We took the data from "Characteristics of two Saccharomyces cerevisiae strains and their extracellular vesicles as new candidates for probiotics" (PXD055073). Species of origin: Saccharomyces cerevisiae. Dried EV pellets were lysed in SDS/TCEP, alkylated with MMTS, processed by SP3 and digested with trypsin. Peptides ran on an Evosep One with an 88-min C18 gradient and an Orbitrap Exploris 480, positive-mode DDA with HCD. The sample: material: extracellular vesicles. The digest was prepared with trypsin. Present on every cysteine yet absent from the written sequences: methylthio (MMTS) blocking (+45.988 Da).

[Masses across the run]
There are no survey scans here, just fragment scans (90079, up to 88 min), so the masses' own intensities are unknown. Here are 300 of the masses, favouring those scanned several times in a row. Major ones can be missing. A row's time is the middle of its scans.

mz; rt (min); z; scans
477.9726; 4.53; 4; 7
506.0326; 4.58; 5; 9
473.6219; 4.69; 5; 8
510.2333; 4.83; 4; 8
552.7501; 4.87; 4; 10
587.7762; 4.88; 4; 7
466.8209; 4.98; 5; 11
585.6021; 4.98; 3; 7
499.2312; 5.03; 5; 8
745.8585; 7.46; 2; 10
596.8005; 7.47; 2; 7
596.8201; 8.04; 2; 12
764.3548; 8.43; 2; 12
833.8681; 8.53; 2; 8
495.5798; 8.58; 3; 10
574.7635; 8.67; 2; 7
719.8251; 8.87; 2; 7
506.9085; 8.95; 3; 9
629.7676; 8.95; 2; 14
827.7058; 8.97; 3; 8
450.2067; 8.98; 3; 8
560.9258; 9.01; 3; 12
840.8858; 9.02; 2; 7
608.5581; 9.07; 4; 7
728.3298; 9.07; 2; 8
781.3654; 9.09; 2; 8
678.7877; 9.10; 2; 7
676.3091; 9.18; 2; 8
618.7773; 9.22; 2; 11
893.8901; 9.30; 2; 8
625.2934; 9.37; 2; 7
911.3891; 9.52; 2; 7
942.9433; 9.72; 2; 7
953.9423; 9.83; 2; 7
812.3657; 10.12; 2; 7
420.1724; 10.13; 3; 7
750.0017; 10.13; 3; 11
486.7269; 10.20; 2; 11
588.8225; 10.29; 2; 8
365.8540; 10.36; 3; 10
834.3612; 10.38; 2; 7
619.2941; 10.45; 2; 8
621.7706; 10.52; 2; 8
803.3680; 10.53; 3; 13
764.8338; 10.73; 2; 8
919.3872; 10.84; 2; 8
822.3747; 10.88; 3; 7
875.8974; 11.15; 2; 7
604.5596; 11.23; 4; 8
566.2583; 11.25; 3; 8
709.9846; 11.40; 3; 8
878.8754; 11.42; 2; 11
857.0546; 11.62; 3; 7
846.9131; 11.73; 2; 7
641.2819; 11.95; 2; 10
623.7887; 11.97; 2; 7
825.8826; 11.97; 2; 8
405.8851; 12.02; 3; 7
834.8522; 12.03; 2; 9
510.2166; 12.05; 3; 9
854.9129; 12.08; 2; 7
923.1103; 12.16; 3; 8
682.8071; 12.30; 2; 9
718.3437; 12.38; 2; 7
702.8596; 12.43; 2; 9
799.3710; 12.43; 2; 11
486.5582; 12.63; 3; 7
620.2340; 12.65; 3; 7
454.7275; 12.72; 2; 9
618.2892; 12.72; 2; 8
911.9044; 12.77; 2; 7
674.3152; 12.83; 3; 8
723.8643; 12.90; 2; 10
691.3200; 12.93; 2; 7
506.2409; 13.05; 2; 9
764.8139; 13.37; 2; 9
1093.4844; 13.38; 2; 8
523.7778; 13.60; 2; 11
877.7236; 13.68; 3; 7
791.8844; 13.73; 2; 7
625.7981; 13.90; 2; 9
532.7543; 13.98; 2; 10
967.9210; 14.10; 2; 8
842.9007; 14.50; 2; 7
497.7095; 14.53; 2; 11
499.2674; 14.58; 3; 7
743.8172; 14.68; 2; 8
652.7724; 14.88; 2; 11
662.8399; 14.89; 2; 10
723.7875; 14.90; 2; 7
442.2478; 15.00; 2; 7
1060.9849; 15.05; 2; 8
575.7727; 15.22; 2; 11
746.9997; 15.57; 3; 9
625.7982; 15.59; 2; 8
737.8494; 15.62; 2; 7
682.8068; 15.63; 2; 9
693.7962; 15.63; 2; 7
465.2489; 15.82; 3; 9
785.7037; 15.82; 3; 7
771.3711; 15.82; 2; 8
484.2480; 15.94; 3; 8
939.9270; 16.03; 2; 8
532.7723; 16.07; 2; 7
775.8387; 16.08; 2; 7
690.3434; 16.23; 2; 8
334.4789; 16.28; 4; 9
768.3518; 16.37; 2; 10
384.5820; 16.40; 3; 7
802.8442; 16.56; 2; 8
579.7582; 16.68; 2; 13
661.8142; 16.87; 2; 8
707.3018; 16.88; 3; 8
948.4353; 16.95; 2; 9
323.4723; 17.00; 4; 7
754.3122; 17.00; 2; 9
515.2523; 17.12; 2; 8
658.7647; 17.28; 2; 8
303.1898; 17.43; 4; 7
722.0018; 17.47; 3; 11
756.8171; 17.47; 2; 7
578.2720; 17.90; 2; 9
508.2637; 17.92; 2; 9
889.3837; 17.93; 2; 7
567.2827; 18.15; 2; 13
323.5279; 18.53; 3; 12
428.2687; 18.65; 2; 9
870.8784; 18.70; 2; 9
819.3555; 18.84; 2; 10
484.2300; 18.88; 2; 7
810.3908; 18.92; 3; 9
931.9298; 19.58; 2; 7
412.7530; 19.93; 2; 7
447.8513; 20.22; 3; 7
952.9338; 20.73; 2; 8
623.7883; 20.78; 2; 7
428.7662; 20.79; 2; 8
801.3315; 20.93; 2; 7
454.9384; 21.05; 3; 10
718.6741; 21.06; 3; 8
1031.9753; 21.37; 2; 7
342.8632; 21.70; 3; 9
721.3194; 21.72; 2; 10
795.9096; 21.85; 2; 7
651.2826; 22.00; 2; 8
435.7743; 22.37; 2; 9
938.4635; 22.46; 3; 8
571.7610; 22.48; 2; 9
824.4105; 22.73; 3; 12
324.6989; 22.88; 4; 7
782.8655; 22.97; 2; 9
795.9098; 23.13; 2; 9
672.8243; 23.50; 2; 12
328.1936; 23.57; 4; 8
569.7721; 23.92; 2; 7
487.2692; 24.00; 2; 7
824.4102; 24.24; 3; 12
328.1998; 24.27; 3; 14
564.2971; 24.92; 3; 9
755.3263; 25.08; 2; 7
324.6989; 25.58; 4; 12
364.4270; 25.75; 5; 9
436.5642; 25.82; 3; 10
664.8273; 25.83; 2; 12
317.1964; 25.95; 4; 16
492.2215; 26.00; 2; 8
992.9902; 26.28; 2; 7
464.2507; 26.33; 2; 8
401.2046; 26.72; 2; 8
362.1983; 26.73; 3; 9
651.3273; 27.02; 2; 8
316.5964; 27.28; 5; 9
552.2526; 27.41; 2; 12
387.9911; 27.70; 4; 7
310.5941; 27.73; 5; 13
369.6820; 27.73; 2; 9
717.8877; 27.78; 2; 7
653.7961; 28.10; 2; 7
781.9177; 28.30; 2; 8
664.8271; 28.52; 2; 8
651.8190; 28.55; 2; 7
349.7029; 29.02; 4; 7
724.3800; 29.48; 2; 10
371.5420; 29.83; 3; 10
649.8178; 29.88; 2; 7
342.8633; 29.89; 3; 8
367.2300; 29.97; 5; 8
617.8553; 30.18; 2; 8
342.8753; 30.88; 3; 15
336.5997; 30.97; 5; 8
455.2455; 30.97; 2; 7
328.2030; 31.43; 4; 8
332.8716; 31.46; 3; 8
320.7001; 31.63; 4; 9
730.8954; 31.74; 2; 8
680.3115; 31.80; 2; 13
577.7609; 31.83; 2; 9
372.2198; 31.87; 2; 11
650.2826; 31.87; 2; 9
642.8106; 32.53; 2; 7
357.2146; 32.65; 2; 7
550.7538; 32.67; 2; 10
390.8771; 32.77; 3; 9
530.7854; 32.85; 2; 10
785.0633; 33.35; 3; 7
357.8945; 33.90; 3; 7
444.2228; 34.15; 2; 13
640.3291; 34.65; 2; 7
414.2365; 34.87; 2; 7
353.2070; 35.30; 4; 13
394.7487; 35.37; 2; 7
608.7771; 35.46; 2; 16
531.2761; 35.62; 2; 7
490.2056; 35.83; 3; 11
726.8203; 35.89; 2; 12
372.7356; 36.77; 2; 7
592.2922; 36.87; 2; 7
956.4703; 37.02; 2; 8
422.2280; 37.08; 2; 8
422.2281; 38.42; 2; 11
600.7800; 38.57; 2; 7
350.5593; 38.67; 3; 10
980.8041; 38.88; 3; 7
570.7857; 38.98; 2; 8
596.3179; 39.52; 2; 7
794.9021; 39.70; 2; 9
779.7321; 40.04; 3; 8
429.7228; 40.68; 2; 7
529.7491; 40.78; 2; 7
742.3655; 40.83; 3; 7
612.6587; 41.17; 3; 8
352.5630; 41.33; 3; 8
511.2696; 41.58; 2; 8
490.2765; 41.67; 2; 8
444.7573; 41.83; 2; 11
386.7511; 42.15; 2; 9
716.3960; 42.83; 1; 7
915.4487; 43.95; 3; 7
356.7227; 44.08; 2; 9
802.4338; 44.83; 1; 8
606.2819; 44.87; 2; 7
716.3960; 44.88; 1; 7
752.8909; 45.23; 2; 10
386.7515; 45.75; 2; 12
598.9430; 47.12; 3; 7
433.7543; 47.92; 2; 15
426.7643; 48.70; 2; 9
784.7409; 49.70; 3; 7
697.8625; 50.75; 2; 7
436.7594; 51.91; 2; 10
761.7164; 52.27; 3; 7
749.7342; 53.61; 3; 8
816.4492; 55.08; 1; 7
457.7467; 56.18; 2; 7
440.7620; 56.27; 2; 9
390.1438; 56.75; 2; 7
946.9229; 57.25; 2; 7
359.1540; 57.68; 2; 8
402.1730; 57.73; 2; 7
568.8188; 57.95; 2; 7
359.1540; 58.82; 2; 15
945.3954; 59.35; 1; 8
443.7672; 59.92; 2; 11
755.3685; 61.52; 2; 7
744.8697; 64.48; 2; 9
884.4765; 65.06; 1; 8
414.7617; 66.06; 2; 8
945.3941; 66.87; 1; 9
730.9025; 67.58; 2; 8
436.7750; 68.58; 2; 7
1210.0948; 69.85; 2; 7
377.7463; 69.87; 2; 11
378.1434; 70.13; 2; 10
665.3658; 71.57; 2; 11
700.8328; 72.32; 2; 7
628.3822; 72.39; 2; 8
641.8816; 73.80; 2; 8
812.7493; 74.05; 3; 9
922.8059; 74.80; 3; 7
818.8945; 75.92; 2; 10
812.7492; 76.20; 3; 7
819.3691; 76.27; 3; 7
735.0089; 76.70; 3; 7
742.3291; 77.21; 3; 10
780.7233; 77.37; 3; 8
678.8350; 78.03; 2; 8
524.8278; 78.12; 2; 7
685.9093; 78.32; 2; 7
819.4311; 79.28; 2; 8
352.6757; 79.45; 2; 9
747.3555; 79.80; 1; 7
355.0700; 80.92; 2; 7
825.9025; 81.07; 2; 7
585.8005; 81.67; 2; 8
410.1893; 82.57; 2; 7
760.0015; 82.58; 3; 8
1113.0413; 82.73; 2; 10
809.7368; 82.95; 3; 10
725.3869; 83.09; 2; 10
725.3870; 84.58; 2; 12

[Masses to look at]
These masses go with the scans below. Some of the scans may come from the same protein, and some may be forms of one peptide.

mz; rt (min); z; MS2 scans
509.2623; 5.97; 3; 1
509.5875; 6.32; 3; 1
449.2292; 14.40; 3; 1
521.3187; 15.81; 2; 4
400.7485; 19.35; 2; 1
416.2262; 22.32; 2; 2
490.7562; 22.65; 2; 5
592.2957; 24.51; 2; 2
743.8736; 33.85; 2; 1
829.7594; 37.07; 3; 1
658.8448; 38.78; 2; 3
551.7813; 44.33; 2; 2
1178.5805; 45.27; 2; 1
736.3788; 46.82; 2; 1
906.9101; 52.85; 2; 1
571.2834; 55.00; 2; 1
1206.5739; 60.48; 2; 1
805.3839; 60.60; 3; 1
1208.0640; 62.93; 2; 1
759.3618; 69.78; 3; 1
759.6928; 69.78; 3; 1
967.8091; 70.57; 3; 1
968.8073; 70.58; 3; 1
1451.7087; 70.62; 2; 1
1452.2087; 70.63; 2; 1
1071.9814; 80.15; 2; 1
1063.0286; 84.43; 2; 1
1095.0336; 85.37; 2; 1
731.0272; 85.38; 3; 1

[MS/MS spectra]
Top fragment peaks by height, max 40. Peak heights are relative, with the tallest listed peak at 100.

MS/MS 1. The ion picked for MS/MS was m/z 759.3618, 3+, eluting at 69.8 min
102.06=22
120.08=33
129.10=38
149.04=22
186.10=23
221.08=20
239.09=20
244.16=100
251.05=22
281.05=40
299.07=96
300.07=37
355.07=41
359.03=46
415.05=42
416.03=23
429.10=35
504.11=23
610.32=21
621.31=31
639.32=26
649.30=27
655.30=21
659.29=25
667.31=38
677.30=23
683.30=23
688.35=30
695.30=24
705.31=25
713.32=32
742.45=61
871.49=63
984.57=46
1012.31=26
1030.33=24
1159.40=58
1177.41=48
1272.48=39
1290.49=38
Best hit: ECTDPDHWFIIEGQLSIPK selected as M+2 (good)
From: Protein EGT2 (EGT2, P42835)
Annotation: 244.16 is y2, 871.49 is y8, 742.45 is y7, 1159.40 is b9-H2O, 1177.41 is b9, 984.57 is y9, 1272.48 is b10-H2O, 1290.49 is b10, 120.08 is imm F, 1012.31 is b8-H2O, 1030.33 is b8, 683.30 is internal-PDHWF, 251.05 is a2

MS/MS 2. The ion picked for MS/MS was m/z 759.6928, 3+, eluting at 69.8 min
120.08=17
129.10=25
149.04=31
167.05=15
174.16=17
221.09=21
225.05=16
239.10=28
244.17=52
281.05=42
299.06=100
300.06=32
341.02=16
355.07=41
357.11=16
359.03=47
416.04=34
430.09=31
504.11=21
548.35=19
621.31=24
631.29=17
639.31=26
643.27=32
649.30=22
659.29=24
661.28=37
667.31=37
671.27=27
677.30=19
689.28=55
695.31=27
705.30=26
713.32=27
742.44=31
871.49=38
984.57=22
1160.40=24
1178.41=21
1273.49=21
Best hit: ECTDPDHWFIIEGQLSIPK selected as M+3 (tentative)
From: Protein EGT2 (EGT2, P42835), if the peptide is right
Annotation: 244.17 is y2, 871.49 is y8, 742.44 is y7, 129.10 is y1-H2O, 984.57 is y9, 120.08 is imm F

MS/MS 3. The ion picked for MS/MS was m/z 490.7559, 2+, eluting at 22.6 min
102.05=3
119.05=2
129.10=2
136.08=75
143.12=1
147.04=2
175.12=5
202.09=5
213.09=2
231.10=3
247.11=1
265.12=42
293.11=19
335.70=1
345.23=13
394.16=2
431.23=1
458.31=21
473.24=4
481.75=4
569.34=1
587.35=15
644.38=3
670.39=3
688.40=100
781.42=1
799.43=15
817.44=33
Best hit: YETELGLR (firm)
Annotation: 688.40 is y6, 136.08 is imm Y, 265.12 is a2, 817.44 is y7, 458.31 is y4, 293.11 is b2, 587.35 is y5, 799.43 is y7-H2O, 345.23 is y3, 175.12 is y1, 481.75 is precursor-H2O++, 231.10 is internal-ET, 102.05 is imm E, 670.39 is y6-H2O, 394.16 is b3, 213.09 is internal-ET-H2O, 569.34 is y5-H2O, 335.70 is y6-H2O++

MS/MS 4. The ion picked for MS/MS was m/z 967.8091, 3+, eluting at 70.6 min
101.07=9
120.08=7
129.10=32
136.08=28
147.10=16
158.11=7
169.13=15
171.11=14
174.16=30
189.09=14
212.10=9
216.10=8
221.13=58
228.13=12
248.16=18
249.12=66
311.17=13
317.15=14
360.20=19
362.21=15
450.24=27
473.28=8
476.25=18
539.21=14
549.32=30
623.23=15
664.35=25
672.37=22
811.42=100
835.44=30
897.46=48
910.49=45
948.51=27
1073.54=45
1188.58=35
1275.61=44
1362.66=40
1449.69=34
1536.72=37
Best hit: TFINPVYLTSQTSSSSDYVFDTSLTK (firm)
From: a variant or close relative of Protein EGT2 (EGT2, P42835)
Annotation: 811.42 is y7, 249.12 is b2, 221.13 is a2, 910.49 is y8, 1073.54 is y9, 1275.61 is y11, 1362.66 is y12, 1536.72 is y14, 1188.58 is y10, 1449.69 is y13, 129.10 is y1-H2O, 835.44 is b7, 549.32 is y5, 136.08 is imm Y, 948.51 is b8, 664.35 is y6, 672.37 is b6, 248.16 is y2, 476.25 is b4, 362.21 is b3, 317.15 is internal-TSQ, 189.09 is internal-TS, 311.17 is internal-NPV, 228.13 is internal-IN, 212.10 is internal-NP, 101.07 is imm Q, 216.10 is internal-SQ, 473.28 is internal-PVYL, 120.08 is imm F

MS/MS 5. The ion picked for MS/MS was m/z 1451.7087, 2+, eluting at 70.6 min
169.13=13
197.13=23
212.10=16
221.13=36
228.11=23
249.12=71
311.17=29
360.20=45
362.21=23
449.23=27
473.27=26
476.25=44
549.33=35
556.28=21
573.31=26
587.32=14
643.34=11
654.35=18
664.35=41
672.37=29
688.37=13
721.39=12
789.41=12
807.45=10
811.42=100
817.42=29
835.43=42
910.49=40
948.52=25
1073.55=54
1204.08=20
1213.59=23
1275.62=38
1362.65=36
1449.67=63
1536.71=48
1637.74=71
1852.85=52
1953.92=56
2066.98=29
Best hit: TFINPVYLTSQTSSSSDYVFDTSLTK selected as M+1 (firm)
From: a variant or close relative of Protein EGT2 (EGT2, P42835)
Annotation: 811.42 is y7, 249.12 is b2, 1637.74 is y15, 1449.67 is y13, 1953.92 is y18, 1073.55 is y9, 1852.85 is y17, 1536.71 is y14, 476.25 is b4, 835.43 is b7, 664.35 is y6, 910.49 is y8, 1275.62 is y11, 221.13 is a2, 1362.65 is y12, 549.33 is y5, 817.42 is b7-H2O, 2066.98 is y19, 311.17 is internal-NPV, 672.37 is b6, 573.31 is b5, 948.52 is b8, 1213.59 is y22++, 197.13 is internal-PV, 362.21 is b3, 556.28 is b5-NH3, 654.35 is b6-H2O, 212.10 is internal-NP, 169.13 is internal-PV-CO

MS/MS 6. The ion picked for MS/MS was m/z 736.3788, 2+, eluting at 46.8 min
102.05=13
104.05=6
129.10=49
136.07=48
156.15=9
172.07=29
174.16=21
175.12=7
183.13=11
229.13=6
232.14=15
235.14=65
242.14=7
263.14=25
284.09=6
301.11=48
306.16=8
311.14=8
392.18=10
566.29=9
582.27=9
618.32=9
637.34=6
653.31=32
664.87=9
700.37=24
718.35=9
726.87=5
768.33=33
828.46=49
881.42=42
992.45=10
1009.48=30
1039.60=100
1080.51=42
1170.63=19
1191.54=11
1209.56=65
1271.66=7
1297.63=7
Best hit: NGEMPLPITVADGR selected as M+2 (good)
From: Lysophospholipase 2 (PLB2, Q03674)
Annotation: 828.46 is y8, 301.11 is b3, 172.07 is b2, 232.14 is y2, 102.05 is imm E, 618.32 is y6, 175.12 is y1, 284.09 is b3-NH3, 104.05 is imm M, 726.87 is precursor-NH3++

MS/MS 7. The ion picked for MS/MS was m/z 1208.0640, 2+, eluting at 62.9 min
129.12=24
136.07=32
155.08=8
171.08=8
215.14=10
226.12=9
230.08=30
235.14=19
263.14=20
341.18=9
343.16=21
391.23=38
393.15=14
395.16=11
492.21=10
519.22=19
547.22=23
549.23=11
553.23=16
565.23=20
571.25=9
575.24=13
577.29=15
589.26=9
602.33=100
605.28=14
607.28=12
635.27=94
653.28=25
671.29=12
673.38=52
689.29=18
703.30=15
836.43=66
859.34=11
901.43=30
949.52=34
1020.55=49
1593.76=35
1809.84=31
Best hit: YVNN[+0.9840]LSQDDDDIAIYAPNPFK selected as M+2 (tentative); YVN[+0.9840]NLSQDDDDIAIYAPNPFK selected as M+2 (speculative)
From: a variant or close relative of Lysophospholipase 2 (PLB2, Q03674)
Annotation (first sequence): 602.33 is y5, 836.43 is y7, 673.38 is y6, 1020.55 is y9, 391.23 is y3, 1593.76 is y14, 949.52 is y8, 136.07 is imm Y, 230.08 is internal-NN[+0.9840], 343.16 is internal-NN[+0.9840]L, 263.14 is b2, 235.14 is a2, 492.21 is b4

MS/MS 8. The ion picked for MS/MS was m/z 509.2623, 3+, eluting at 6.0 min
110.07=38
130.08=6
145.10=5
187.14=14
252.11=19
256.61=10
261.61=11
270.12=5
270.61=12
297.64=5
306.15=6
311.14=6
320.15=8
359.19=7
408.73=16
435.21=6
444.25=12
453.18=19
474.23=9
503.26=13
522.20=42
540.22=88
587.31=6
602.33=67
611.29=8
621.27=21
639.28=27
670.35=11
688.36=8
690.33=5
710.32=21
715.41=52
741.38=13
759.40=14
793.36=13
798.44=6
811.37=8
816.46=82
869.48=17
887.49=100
Best hit: HNSNSVATISRPDK (firm)
From: Protein EGT2 (EGT2, P42835)
Annotation: 887.49 is y8, 540.22 is b5, 816.46 is y7, 602.33 is y5, 715.41 is y6, 522.20 is b5-H2O, 110.07 is imm H, 639.28 is b6, 710.32 is b7, 621.27 is b6-H2O, 252.11 is b2, 453.18 is b4, 869.48 is y8-H2O, 408.73 is y7++, 503.26 is precursor-H2O+++, 793.36 is b8-H2O, 444.25 is y8++, 270.61 is b5++, 261.61 is b5-H2O++, 320.15 is b6++, 811.37 is b8, 611.29 is a6, 359.19 is y3, 311.14 is a3, 798.44 is y7-H2O, 690.33 is b13++

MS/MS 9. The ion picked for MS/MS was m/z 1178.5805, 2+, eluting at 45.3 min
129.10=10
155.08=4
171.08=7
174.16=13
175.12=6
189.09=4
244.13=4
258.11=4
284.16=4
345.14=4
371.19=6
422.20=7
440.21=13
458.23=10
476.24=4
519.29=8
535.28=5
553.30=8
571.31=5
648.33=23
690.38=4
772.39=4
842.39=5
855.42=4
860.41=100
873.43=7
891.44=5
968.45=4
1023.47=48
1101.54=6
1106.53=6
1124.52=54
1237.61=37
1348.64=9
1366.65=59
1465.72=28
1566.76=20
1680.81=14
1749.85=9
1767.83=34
Best hit: LSTSSISNTVELTYPDEGTSVR (firm)
From: Protein EGT2 (EGT2, P42835)
Annotation: 860.41 is y8, 1366.65 is y12, 1124.52 is y10, 1023.47 is y9, 1237.61 is y11, 1767.83 is y16, 1465.72 is y13, 648.33 is y6, 1566.76 is y14, 1680.81 is y15, 458.23 is b5-H2O, 1749.85 is y16-H2O, 1348.64 is y12-H2O, 519.29 is y5, 873.43 is b9-H2O, 171.08 is internal-ST-H2O, 175.12 is y1, 1101.54 is b11-H2O, 371.19 is b4-H2O, 842.39 is y8-H2O, 571.31 is b6-H2O, 891.44 is b9, 476.24 is b5, 189.09 is internal-ST, 772.39 is b8-H2O, 284.16 is b3-H2O

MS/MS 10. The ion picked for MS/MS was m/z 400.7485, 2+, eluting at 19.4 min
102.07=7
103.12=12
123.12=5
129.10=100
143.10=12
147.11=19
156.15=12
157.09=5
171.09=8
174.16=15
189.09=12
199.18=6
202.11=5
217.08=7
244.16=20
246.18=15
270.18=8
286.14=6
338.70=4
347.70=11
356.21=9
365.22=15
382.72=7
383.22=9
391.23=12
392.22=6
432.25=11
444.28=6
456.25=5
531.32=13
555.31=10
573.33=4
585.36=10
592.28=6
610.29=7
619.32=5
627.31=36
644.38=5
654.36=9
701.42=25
Best hit: VGLVADVK (good)
From: Aminopeptidase 2, mitochondrial (APE2, P32454)
Annotation: 129.10 is a2, 701.42 is y7, 147.11 is y1, 531.32 is y5, 432.25 is y4, 555.31 is b6, 286.14 is internal-VAD

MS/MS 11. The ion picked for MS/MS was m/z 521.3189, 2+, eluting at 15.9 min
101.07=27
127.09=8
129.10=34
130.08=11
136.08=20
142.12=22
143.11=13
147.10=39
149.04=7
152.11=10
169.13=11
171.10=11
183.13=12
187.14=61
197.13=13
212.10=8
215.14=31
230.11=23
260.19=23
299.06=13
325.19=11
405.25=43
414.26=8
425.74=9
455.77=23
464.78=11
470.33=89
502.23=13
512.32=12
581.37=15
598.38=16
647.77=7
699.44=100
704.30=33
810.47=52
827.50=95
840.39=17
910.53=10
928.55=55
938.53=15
Best hit: LTQTQPILK (firm)
From: Protein EGT2 (EGT2, P42835)
Annotation: 699.44 is y6, 827.50 is y7, 470.33 is y4, 928.55 is y8, 810.47 is y7-NH3, 405.25 is y7-H2O++, 215.14 is b2, 101.07 is imm Q, 230.11 is internal-TQ, 455.77 is y8-H2O++, 581.37 is y5-NH3, 197.13 is b2-H2O, 512.32 is precursor-H2O++, 325.19 is b3-H2O, 464.78 is y8++, 910.53 is y8-H2O, 414.26 is y7++, 212.10 is internal-TQ-H2O

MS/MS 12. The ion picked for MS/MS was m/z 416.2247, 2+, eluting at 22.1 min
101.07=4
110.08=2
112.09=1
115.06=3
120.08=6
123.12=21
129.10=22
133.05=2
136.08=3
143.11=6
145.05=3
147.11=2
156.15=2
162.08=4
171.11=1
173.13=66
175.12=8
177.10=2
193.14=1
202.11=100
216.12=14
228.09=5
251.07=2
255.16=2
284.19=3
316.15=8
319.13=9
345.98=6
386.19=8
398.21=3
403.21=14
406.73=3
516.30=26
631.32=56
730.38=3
Best hit: TVDLPMR (firm)
From: Protein EGT2 (EGT2, P42835)
Annotation: 173.13 is a2, 631.32 is y5, 516.30 is y4, 403.21 is y3, 386.19 is y3-NH3, 316.15 is b3, 175.12 is y1, 730.38 is y6, 112.09 is imm R-NH3

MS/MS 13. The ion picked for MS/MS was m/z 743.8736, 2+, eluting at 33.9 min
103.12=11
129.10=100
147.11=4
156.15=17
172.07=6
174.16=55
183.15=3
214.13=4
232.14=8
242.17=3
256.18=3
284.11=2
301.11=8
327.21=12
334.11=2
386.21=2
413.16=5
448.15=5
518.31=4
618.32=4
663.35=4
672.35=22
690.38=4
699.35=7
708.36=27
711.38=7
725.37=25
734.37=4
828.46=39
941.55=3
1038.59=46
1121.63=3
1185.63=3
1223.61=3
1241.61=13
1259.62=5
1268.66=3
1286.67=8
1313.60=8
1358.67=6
Best hit: NGEM[+15.9949]PLPITVADGR selected as M+1 (firm)
From: Lysophospholipase 2 (PLB2, Q03674)
Annotation: 1038.59 is y10, 828.46 is y8, 232.14 is y2, 711.38 is precursor-CH4SO++, 172.07 is b2, 448.15 is b4, 214.13 is y2-H2O, 734.37 is precursor-H2O++, 618.32 is y6, 1185.63 is y11, 1121.63 is y11-CH4SO, 941.55 is y9, 334.11 is internal-GEM[+15.9949]

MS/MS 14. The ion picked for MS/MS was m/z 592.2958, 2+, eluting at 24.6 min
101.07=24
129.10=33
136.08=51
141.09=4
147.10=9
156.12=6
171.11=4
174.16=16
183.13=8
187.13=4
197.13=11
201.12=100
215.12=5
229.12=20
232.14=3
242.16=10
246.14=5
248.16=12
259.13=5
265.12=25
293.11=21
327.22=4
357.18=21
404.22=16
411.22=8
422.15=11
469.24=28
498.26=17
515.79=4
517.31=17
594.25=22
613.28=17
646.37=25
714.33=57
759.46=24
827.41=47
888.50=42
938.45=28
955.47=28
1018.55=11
Best hit: DIQITDSYTK (firm)
From: Protein EGT2 (EGT2, P42835)
Annotation: 201.12 is a2, 714.33 is y6, 136.08 is imm Y, 827.41 is y7, 938.45 is y8-NH3, 469.24 is y8-H2O++, 955.47 is y8, 265.12 is internal-YT, 101.07 is imm Q, 357.18 is b3, 229.12 is b2, 498.26 is y4, 613.28 is y5, 248.16 is y2, 411.22 is y3

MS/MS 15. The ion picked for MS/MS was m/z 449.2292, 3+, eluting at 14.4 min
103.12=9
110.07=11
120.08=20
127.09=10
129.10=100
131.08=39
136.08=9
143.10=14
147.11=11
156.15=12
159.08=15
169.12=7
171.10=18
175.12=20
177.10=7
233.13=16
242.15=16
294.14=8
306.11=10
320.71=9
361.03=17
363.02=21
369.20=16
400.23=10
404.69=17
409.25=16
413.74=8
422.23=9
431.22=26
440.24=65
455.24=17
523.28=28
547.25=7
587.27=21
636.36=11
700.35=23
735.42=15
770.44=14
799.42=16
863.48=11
Best hit: SAM[+15.9949]IQVLM[+15.9949]AGHR (firm)
From: Cytidine deaminase (CDD1, Q06549)
Annotation: 440.24 is y4, 131.08 is a2, 523.28 is y5-CH4SO, 700.35 is y6, 587.27 is y5, 799.42 is y7, 369.20 is y3, 735.42 is y7-CH4SO, 159.08 is b2, 636.36 is y6-CH4SO, 863.48 is y8-CH4SO, 110.07 is imm H, 306.11 is b3, 422.23 is y4-H2O, 294.14 is y5++, 547.25 is b5

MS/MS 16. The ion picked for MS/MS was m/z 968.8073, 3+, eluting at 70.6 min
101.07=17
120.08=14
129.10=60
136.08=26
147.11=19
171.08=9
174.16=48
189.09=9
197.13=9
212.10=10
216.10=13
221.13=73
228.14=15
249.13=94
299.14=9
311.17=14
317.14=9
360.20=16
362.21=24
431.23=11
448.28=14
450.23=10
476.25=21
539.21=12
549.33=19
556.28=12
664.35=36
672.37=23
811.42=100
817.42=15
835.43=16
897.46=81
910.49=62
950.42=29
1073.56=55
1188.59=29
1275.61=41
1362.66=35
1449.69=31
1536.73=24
Best hit: TFINPVYLTSQTSSSSDYVFDTSLTK selected as M+3 (good)
From: a variant or close relative of Protein EGT2 (EGT2, P42835)
Annotation: 811.42 is y7, 249.13 is b2, 221.13 is a2, 910.49 is y8, 129.10 is y1-H2O, 1073.56 is y9, 1275.61 is y11, 664.35 is y6, 1362.66 is y12, 1449.69 is y13, 1188.59 is y10, 136.08 is imm Y, 1536.73 is y14, 362.21 is b3, 672.37 is b6, 476.25 is b4, 147.11 is y1, 549.33 is y5, 101.07 is imm Q, 835.43 is b7, 228.14 is internal-IN, 817.42 is b7-H2O, 120.08 is imm F, 311.17 is internal-NPV, 448.28 is y4, 216.10 is internal-SQ, 556.28 is b5-NH3, 212.10 is internal-NP, 317.14 is internal-TSQ, 299.14 is internal-TSQ-H2O, 197.13 is internal-PV, 171.08 is internal-TS-H2O, 189.09 is internal-TS

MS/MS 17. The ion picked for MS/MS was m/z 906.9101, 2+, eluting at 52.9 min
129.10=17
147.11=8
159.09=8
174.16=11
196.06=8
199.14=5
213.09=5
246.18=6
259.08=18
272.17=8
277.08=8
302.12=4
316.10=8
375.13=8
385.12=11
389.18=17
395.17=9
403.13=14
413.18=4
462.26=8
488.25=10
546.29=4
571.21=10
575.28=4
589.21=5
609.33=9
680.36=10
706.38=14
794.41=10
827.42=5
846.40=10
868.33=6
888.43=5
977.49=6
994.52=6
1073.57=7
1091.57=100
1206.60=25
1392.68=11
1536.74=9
Best hit: EM[+15.9949]GSWDPSLNAFTDVK (firm)
From: Lysophospholipase 2 (PLB2, Q03674)
Annotation: 1091.57 is y10, 1206.60 is y11, 259.08 is b2-H2O, 129.10 is y1-H2O, 403.13 is b4-H2O, 1392.68 is y12, 794.41 is y7, 680.36 is y6, 609.33 is y5, 1536.74 is y14, 462.26 is y4, 159.09 is imm W, 147.11 is y1, 316.10 is b3-H2O, 277.08 is b2, 1073.57 is y10-H2O, 994.52 is y9, 977.49 is y9-NH3, 246.18 is y2, 213.09 is b2-CH4SO, 589.21 is b5-H2O, 302.12 is internal-WD, 546.29 is y10++

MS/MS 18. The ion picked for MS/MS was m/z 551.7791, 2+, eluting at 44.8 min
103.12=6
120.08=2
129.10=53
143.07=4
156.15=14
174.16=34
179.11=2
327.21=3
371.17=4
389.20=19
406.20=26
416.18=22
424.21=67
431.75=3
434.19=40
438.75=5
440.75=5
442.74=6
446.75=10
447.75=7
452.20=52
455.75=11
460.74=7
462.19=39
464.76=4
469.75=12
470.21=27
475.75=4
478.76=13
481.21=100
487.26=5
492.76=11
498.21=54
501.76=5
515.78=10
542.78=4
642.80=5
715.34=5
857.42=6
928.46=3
Best hit: unknown

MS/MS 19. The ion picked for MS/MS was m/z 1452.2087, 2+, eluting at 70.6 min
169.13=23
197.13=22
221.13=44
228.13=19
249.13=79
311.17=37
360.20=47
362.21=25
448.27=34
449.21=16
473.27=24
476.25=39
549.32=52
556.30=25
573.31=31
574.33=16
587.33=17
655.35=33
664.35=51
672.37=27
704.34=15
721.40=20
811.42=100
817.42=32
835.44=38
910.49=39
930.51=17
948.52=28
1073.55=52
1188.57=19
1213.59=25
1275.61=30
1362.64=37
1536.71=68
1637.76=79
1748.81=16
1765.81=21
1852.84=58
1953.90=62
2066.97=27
Best hit: TFINPVYLTSQTSSSSDYVFDTSLTK selected as M+2 (firm)
From: a variant or close relative of Protein EGT2 (EGT2, P42835)
Annotation: 811.42 is y7, 1637.76 is y15, 249.13 is b2, 1536.71 is y14, 1953.90 is y18, 1852.84 is y17, 1073.55 is y9, 549.32 is y5, 664.35 is y6, 360.20 is internal-PVY, 221.13 is a2, 476.25 is b4, 910.49 is y8, 835.44 is b7, 1362.64 is y12, 311.17 is internal-NPV, 655.35 is b6-NH3, 817.42 is b7-H2O, 573.31 is b5, 1275.61 is y11, 948.52 is b8, 672.37 is b6, 2066.97 is y19, 362.21 is b3, 1213.59 is y22++, 169.13 is internal-PV-CO, 197.13 is internal-PV, 1765.81 is y16, 228.13 is internal-IN, 1188.57 is y10, 930.51 is b8-H2O

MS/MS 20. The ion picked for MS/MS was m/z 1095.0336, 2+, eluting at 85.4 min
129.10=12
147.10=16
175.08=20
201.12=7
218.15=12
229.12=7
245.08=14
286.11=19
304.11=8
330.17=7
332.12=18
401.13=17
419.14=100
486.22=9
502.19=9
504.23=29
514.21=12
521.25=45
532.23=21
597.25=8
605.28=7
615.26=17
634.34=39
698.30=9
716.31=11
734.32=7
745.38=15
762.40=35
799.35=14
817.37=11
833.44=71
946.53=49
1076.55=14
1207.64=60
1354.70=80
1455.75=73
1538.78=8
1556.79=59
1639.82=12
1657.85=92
Best hit: SSEDITTTFNFLAQLTSDAK (firm)
From: Protein EGT2 (EGT2, P42835)
Annotation: 419.14 is b4, 1657.85 is y15, 1354.70 is y12, 1455.75 is y13, 833.44 is y8, 1207.64 is y11, 1556.79 is y14, 946.53 is y9, 521.25 is y5, 634.34 is y6, 762.40 is y7, 504.23 is y5-NH3, 532.23 is b5, 615.26 is b6-H2O, 401.13 is b4-H2O, 745.38 is y7-NH3, 1076.55 is y10-NH3, 245.08 is internal-ED, 514.21 is b5-H2O, 129.10 is y1-H2O, 218.15 is y2, 1639.82 is y15-H2O, 817.37 is b8-H2O, 716.31 is b7-H2O, 1538.78 is y14-H2O, 304.11 is b3, 201.12 is y2-NH3, 330.17 is internal-DIT, 229.12 is internal-DI, 734.32 is b7

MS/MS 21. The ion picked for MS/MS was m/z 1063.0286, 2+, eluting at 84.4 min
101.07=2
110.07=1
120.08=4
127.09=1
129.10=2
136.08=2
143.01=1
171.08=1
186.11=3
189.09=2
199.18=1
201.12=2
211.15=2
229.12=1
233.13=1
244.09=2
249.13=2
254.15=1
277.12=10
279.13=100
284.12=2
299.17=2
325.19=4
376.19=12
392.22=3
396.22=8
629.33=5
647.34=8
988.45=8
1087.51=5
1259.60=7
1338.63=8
Best hit: FEVVTAVDSFNEPINAIPY (good)
From: Protein EGT2 (EGT2, P42835)
Annotation: 279.13 is y2, 376.19 is b3, 277.12 is b2, 396.22 is internal-PINA, 647.34 is b6, 1338.63 is b12, 629.33 is b6-H2O, 325.19 is internal-PIN, 120.08 is imm F, 392.22 is y3, 299.17 is internal-INA, 249.13 is a2, 136.08 is imm Y, 201.12 is internal-VT, 211.15 is internal-PI, 244.09 is internal-NE, 229.12 is internal-EV

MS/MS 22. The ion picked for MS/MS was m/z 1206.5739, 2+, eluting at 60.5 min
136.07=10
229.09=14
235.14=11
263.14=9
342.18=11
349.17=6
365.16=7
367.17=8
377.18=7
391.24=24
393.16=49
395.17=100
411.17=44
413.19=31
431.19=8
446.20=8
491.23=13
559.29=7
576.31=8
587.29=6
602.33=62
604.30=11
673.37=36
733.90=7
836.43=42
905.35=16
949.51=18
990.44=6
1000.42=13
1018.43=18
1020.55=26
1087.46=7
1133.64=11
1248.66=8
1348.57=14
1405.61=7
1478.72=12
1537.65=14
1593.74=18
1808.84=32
Best hit: YVNNLSQDDDDIAIYAPNPFK (firm)
From: a variant or close relative of Lysophospholipase 2 (PLB2, Q03674)
Annotation: 602.33 is y5, 836.43 is y7, 673.37 is y6, 1808.84 is y16, 1020.55 is y9, 391.24 is y3, 1593.74 is y14, 949.51 is y8, 229.09 is internal-NN, 491.23 is b4, 1478.72 is y13, 342.18 is internal-NNL, 235.14 is a2, 1133.64 is y10, 136.07 is imm Y, 263.14 is b2, 446.20 is internal-YAPN, 1248.66 is y11, 377.18 is b3, 587.29 is b5-NH3

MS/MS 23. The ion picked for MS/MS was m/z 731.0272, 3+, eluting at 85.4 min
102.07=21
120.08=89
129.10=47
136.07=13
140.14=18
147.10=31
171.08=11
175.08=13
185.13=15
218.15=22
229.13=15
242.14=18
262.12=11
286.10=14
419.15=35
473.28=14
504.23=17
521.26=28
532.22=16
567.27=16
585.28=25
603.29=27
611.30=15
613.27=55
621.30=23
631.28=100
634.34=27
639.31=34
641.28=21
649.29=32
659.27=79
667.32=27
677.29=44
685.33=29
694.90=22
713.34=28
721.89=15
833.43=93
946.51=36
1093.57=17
Best hit: SSEDITTTFNFLAQLTSDAK selected as M+2 (good)
From: Protein EGT2 (EGT2, P42835)
Annotation: 833.43 is y8, 120.08 is imm F, 129.10 is y1-H2O, 946.51 is y9, 521.26 is y5, 634.34 is y6, 218.15 is y2, 504.23 is y5-NH3, 1093.57 is y10, 532.22 is b5, 286.10 is b3-H2O

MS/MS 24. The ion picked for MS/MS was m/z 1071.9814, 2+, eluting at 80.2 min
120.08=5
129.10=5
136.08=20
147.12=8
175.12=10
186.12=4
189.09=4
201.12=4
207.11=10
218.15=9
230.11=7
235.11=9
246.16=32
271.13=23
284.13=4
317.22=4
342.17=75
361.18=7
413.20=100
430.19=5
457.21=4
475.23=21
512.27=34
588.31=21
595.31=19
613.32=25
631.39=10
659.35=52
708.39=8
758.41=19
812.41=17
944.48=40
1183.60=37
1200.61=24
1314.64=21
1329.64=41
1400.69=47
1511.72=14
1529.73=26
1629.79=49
Best hit: SFYSENTMFNDVIDYVAK (firm)
From: Protein EGT2 (EGT2, P42835)
Annotation: 1183.60 is y10, 1529.73 is y13, 1314.64 is y11, 136.08 is imm Y, 595.31 is y5, 1511.72 is y13-H2O, 207.11 is a2, 218.15 is y2, 235.11 is b2, 708.39 is y6, 147.12 is y1, 120.08 is imm F, 129.10 is y1-H2O, 201.12 is y2-NH3, 317.22 is y3

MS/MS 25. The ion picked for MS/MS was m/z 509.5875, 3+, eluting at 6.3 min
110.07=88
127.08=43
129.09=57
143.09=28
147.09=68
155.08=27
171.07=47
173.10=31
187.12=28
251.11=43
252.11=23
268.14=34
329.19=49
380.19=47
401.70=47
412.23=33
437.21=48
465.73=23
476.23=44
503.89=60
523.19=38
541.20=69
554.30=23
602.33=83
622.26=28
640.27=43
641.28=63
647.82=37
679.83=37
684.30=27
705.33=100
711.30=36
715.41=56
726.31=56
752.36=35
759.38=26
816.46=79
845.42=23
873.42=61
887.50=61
Compared with scan 8, the neutral mass is about 0.98 Da heavier. Shared peaks include that scan's b2, y5, y6, y7 and y8. Moved by the same mass: scan 8's b5 to 541.20, b6 to 640.27, b7 to 711.30.
Best hit: HNSN[+0.9840]SVATISRPDK (fair); HN[+0.9840]SNSVATISRPDK (speculative)
From: Protein EGT2 (EGT2, P42835), if the peptide is right
Annotation (first sequence): 110.07 is imm H, 602.33 is y5, 816.46 is y7, 541.20 is b5, 887.50 is y8, 715.41 is y6, 640.27 is b6, 523.19 is b5-H2O, 711.30 is b7, 622.26 is b6-H2O, 252.11 is b2

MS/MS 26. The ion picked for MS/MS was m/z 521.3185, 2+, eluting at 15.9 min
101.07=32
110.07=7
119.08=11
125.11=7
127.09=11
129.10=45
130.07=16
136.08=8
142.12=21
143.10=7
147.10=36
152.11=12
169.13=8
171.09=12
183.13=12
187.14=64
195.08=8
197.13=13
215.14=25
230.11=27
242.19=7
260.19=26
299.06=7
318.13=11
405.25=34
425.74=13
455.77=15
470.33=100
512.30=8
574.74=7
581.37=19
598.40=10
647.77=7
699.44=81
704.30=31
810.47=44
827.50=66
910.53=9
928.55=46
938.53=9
Same precursor as scan 11 and at about the same time. Shared peaks include that scan's b2, y4, y6, y7 and y8.
Best hit: LTQTQPILK (firm)
From: Protein EGT2 (EGT2, P42835)
Annotation: 470.33 is y4, 699.44 is y6, 827.50 is y7, 928.55 is y8, 810.47 is y7-NH3, 405.25 is y7-H2O++, 101.07 is imm Q, 230.11 is internal-TQ, 260.19 is y2, 215.14 is b2, 581.37 is y5-NH3, 455.77 is y8-H2O++, 197.13 is b2-H2O, 598.40 is y5, 910.53 is y8-H2O, 242.19 is y2-H2O

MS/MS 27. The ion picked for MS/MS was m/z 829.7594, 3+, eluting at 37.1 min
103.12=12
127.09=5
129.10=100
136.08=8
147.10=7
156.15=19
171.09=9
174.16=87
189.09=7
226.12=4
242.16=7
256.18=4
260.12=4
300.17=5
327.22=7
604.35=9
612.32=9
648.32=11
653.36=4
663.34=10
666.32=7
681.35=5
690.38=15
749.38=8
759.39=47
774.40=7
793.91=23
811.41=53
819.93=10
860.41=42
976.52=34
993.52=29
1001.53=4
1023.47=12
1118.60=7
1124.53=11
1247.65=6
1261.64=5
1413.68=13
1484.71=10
Best hit: KLSTSSISNTVELTYPDEGTSVR selected as M+3 (tentative)
From: Protein EGT2 (EGT2, P42835), if the peptide is right
Annotation: 860.41 is y8, 1023.47 is y9, 1124.53 is y10, 136.08 is imm Y, 1118.60 is b11, 1247.65 is b12, 1001.53 is b10-H2O, 256.18 is y2-H2O

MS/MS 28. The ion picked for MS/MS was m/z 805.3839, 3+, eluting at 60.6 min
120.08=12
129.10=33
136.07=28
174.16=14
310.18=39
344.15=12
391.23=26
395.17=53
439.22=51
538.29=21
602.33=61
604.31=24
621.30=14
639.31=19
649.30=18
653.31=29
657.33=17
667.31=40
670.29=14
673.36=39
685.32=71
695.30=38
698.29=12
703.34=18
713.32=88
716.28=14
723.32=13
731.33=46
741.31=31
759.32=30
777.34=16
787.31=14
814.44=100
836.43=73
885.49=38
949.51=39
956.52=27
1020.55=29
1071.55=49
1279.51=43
Best hit: YVNNLSQDDDDIAIYAPNPFK selected as M+2 (good)
From: a variant or close relative of Lysophospholipase 2 (PLB2, Q03674)
Annotation: 836.43 is y7, 602.33 is y5, 1279.51 is b11, 949.51 is y8, 673.36 is y6, 129.10 is y1-H2O, 1020.55 is y9, 136.07 is imm Y, 391.23 is y3, 604.31 is b5, 344.15 is internal-DDI, 120.08 is imm F

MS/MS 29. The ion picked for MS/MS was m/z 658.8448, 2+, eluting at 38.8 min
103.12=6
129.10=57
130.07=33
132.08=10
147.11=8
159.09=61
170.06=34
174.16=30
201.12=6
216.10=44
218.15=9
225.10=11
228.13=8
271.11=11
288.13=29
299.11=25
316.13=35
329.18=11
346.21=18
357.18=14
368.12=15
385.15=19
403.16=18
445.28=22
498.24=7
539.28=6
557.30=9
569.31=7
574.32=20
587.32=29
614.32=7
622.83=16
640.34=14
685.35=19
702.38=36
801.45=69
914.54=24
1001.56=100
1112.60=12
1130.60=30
Best hit: WESIVQEVQAK (firm)
From: Lysophospholipase 2 (PLB2, Q03674)
Annotation: 1001.56 is y9, 801.45 is y7, 159.09 is imm W, 702.38 is y6, 316.13 is b2, 1130.60 is y10, 288.13 is a2, 914.54 is y8, 445.28 is y4, 574.32 is y5, 685.35 is y6-NH3, 385.15 is b3-H2O, 346.21 is y3, 403.16 is b3, 357.18 is internal-VQE, 1112.60 is y10-H2O, 329.18 is y3-NH3, 218.15 is y2, 557.30 is y5-NH3, 147.11 is y1, 228.13 is internal-VQ, 498.24 is b4-H2O, 201.12 is y2-NH3

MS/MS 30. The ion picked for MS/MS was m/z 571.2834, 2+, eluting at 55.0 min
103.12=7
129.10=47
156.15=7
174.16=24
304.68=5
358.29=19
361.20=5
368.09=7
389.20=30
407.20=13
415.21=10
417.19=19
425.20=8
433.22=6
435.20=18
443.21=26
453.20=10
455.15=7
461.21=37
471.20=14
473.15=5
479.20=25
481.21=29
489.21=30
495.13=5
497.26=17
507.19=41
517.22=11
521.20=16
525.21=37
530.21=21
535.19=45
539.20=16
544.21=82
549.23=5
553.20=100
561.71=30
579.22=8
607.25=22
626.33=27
Best hit: not identified

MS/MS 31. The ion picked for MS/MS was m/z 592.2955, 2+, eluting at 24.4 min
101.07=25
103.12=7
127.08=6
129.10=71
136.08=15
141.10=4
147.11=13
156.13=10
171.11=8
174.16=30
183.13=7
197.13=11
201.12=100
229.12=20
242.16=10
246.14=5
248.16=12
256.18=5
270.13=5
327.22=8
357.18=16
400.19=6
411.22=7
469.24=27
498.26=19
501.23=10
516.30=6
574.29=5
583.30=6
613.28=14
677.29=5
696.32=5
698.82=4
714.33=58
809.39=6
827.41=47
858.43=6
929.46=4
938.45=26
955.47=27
Same precursor as scan 14 and at about the same time. The peaks in common include scan 14's b3, y2, y3, y4, y5, y6, y7 and y8.
Best hit: DIQITDSYTK (firm)
From: Protein EGT2 (EGT2, P42835)
Annotation: 201.12 is a2, 714.33 is y6, 827.41 is y7, 469.24 is y8-H2O++, 955.47 is y8, 938.45 is y8-NH3, 101.07 is imm Q, 229.12 is b2, 498.26 is y4, 357.18 is b3, 136.08 is imm Y, 613.28 is y5, 248.16 is y2, 411.22 is y3, 696.32 is y6-H2O

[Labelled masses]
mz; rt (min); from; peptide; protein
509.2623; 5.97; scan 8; HNSNSVATISRPDK; EGT2
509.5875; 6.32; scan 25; HNSN[+0.9840]SVATISRPDK (uncertain); EGT2, if the peptide is right
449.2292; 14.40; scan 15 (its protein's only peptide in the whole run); SAM[+15.9949]IQVLM[+15.9949]AGHR; CDD1 (rests on one peptide)
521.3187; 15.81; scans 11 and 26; LTQTQPILK; EGT2
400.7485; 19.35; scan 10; VGLVADVK; APE2
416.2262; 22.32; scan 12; TVDLPMR; EGT2
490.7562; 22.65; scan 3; YETELGLR; -
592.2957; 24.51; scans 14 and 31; DIQITDSYTK; EGT2
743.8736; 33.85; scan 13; NGEM[+15.9949]PLPITVADGR selected as M+1; PLB2
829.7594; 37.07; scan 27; KLSTSSISNTVELTYPDEGTSVR selected as M+3 (uncertain); EGT2, if the peptide is right
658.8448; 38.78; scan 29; WESIVQEVQAK; PLB2
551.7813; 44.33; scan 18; no label; -
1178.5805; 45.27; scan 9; LSTSSISNTVELTYPDEGTSVR; EGT2
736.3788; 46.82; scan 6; NGEMPLPITVADGR selected as M+2; PLB2
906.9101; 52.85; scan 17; EM[+15.9949]GSWDPSLNAFTDVK; PLB2
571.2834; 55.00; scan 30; no label; -
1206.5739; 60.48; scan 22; YVNNLSQDDDDIAIYAPNPFK; a variant or close relative of PLB2
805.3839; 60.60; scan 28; YVNNLSQDDDDIAIYAPNPFK selected as M+2; a variant or close relative of PLB2
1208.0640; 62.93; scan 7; YVNN[+0.9840]LSQDDDDIAIYAPNPFK selected as M+2 (uncertain); a variant or close relative of PLB2
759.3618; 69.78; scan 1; ECTDPDHWFIIEGQLSIPK selected as M+2; EGT2
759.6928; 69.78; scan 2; ECTDPDHWFIIEGQLSIPK selected as M+3 (uncertain); EGT2, if the peptide is right
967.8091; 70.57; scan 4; TFINPVYLTSQTSSSSDYVFDTSLTK; a variant or close relative of EGT2
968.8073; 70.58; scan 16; TFINPVYLTSQTSSSSDYVFDTSLTK selected as M+3; a variant or close relative of EGT2
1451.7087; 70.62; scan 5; TFINPVYLTSQTSSSSDYVFDTSLTK selected as M+1; a variant or close relative of EGT2
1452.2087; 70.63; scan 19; TFINPVYLTSQTSSSSDYVFDTSLTK selected as M+2; a variant or close relative of EGT2
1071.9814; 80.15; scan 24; SFYSENTMFNDVIDYVAK; EGT2
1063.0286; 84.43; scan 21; FEVVTAVDSFNEPINAIPY; EGT2
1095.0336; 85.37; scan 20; SSEDITTTFNFLAQLTSDAK; EGT2
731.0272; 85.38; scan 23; SSEDITTTFNFLAQLTSDAK selected as M+2; EGT2

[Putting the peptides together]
- Scans 1, 4, 5, 8, 9, 11, 12, 14, 16, 19, 20, 21, 23, 24, 26 and 31: 10 peptides of Protein EGT2 (EGT2, P42835) or of its close relatives. Scans 2, 25 and 27 may belong here too.
- Scans 6, 7, 13, 17, 22, 28 and 29: 4 peptides of Lysophospholipase 2 (PLB2, Q03674) or of its close relatives.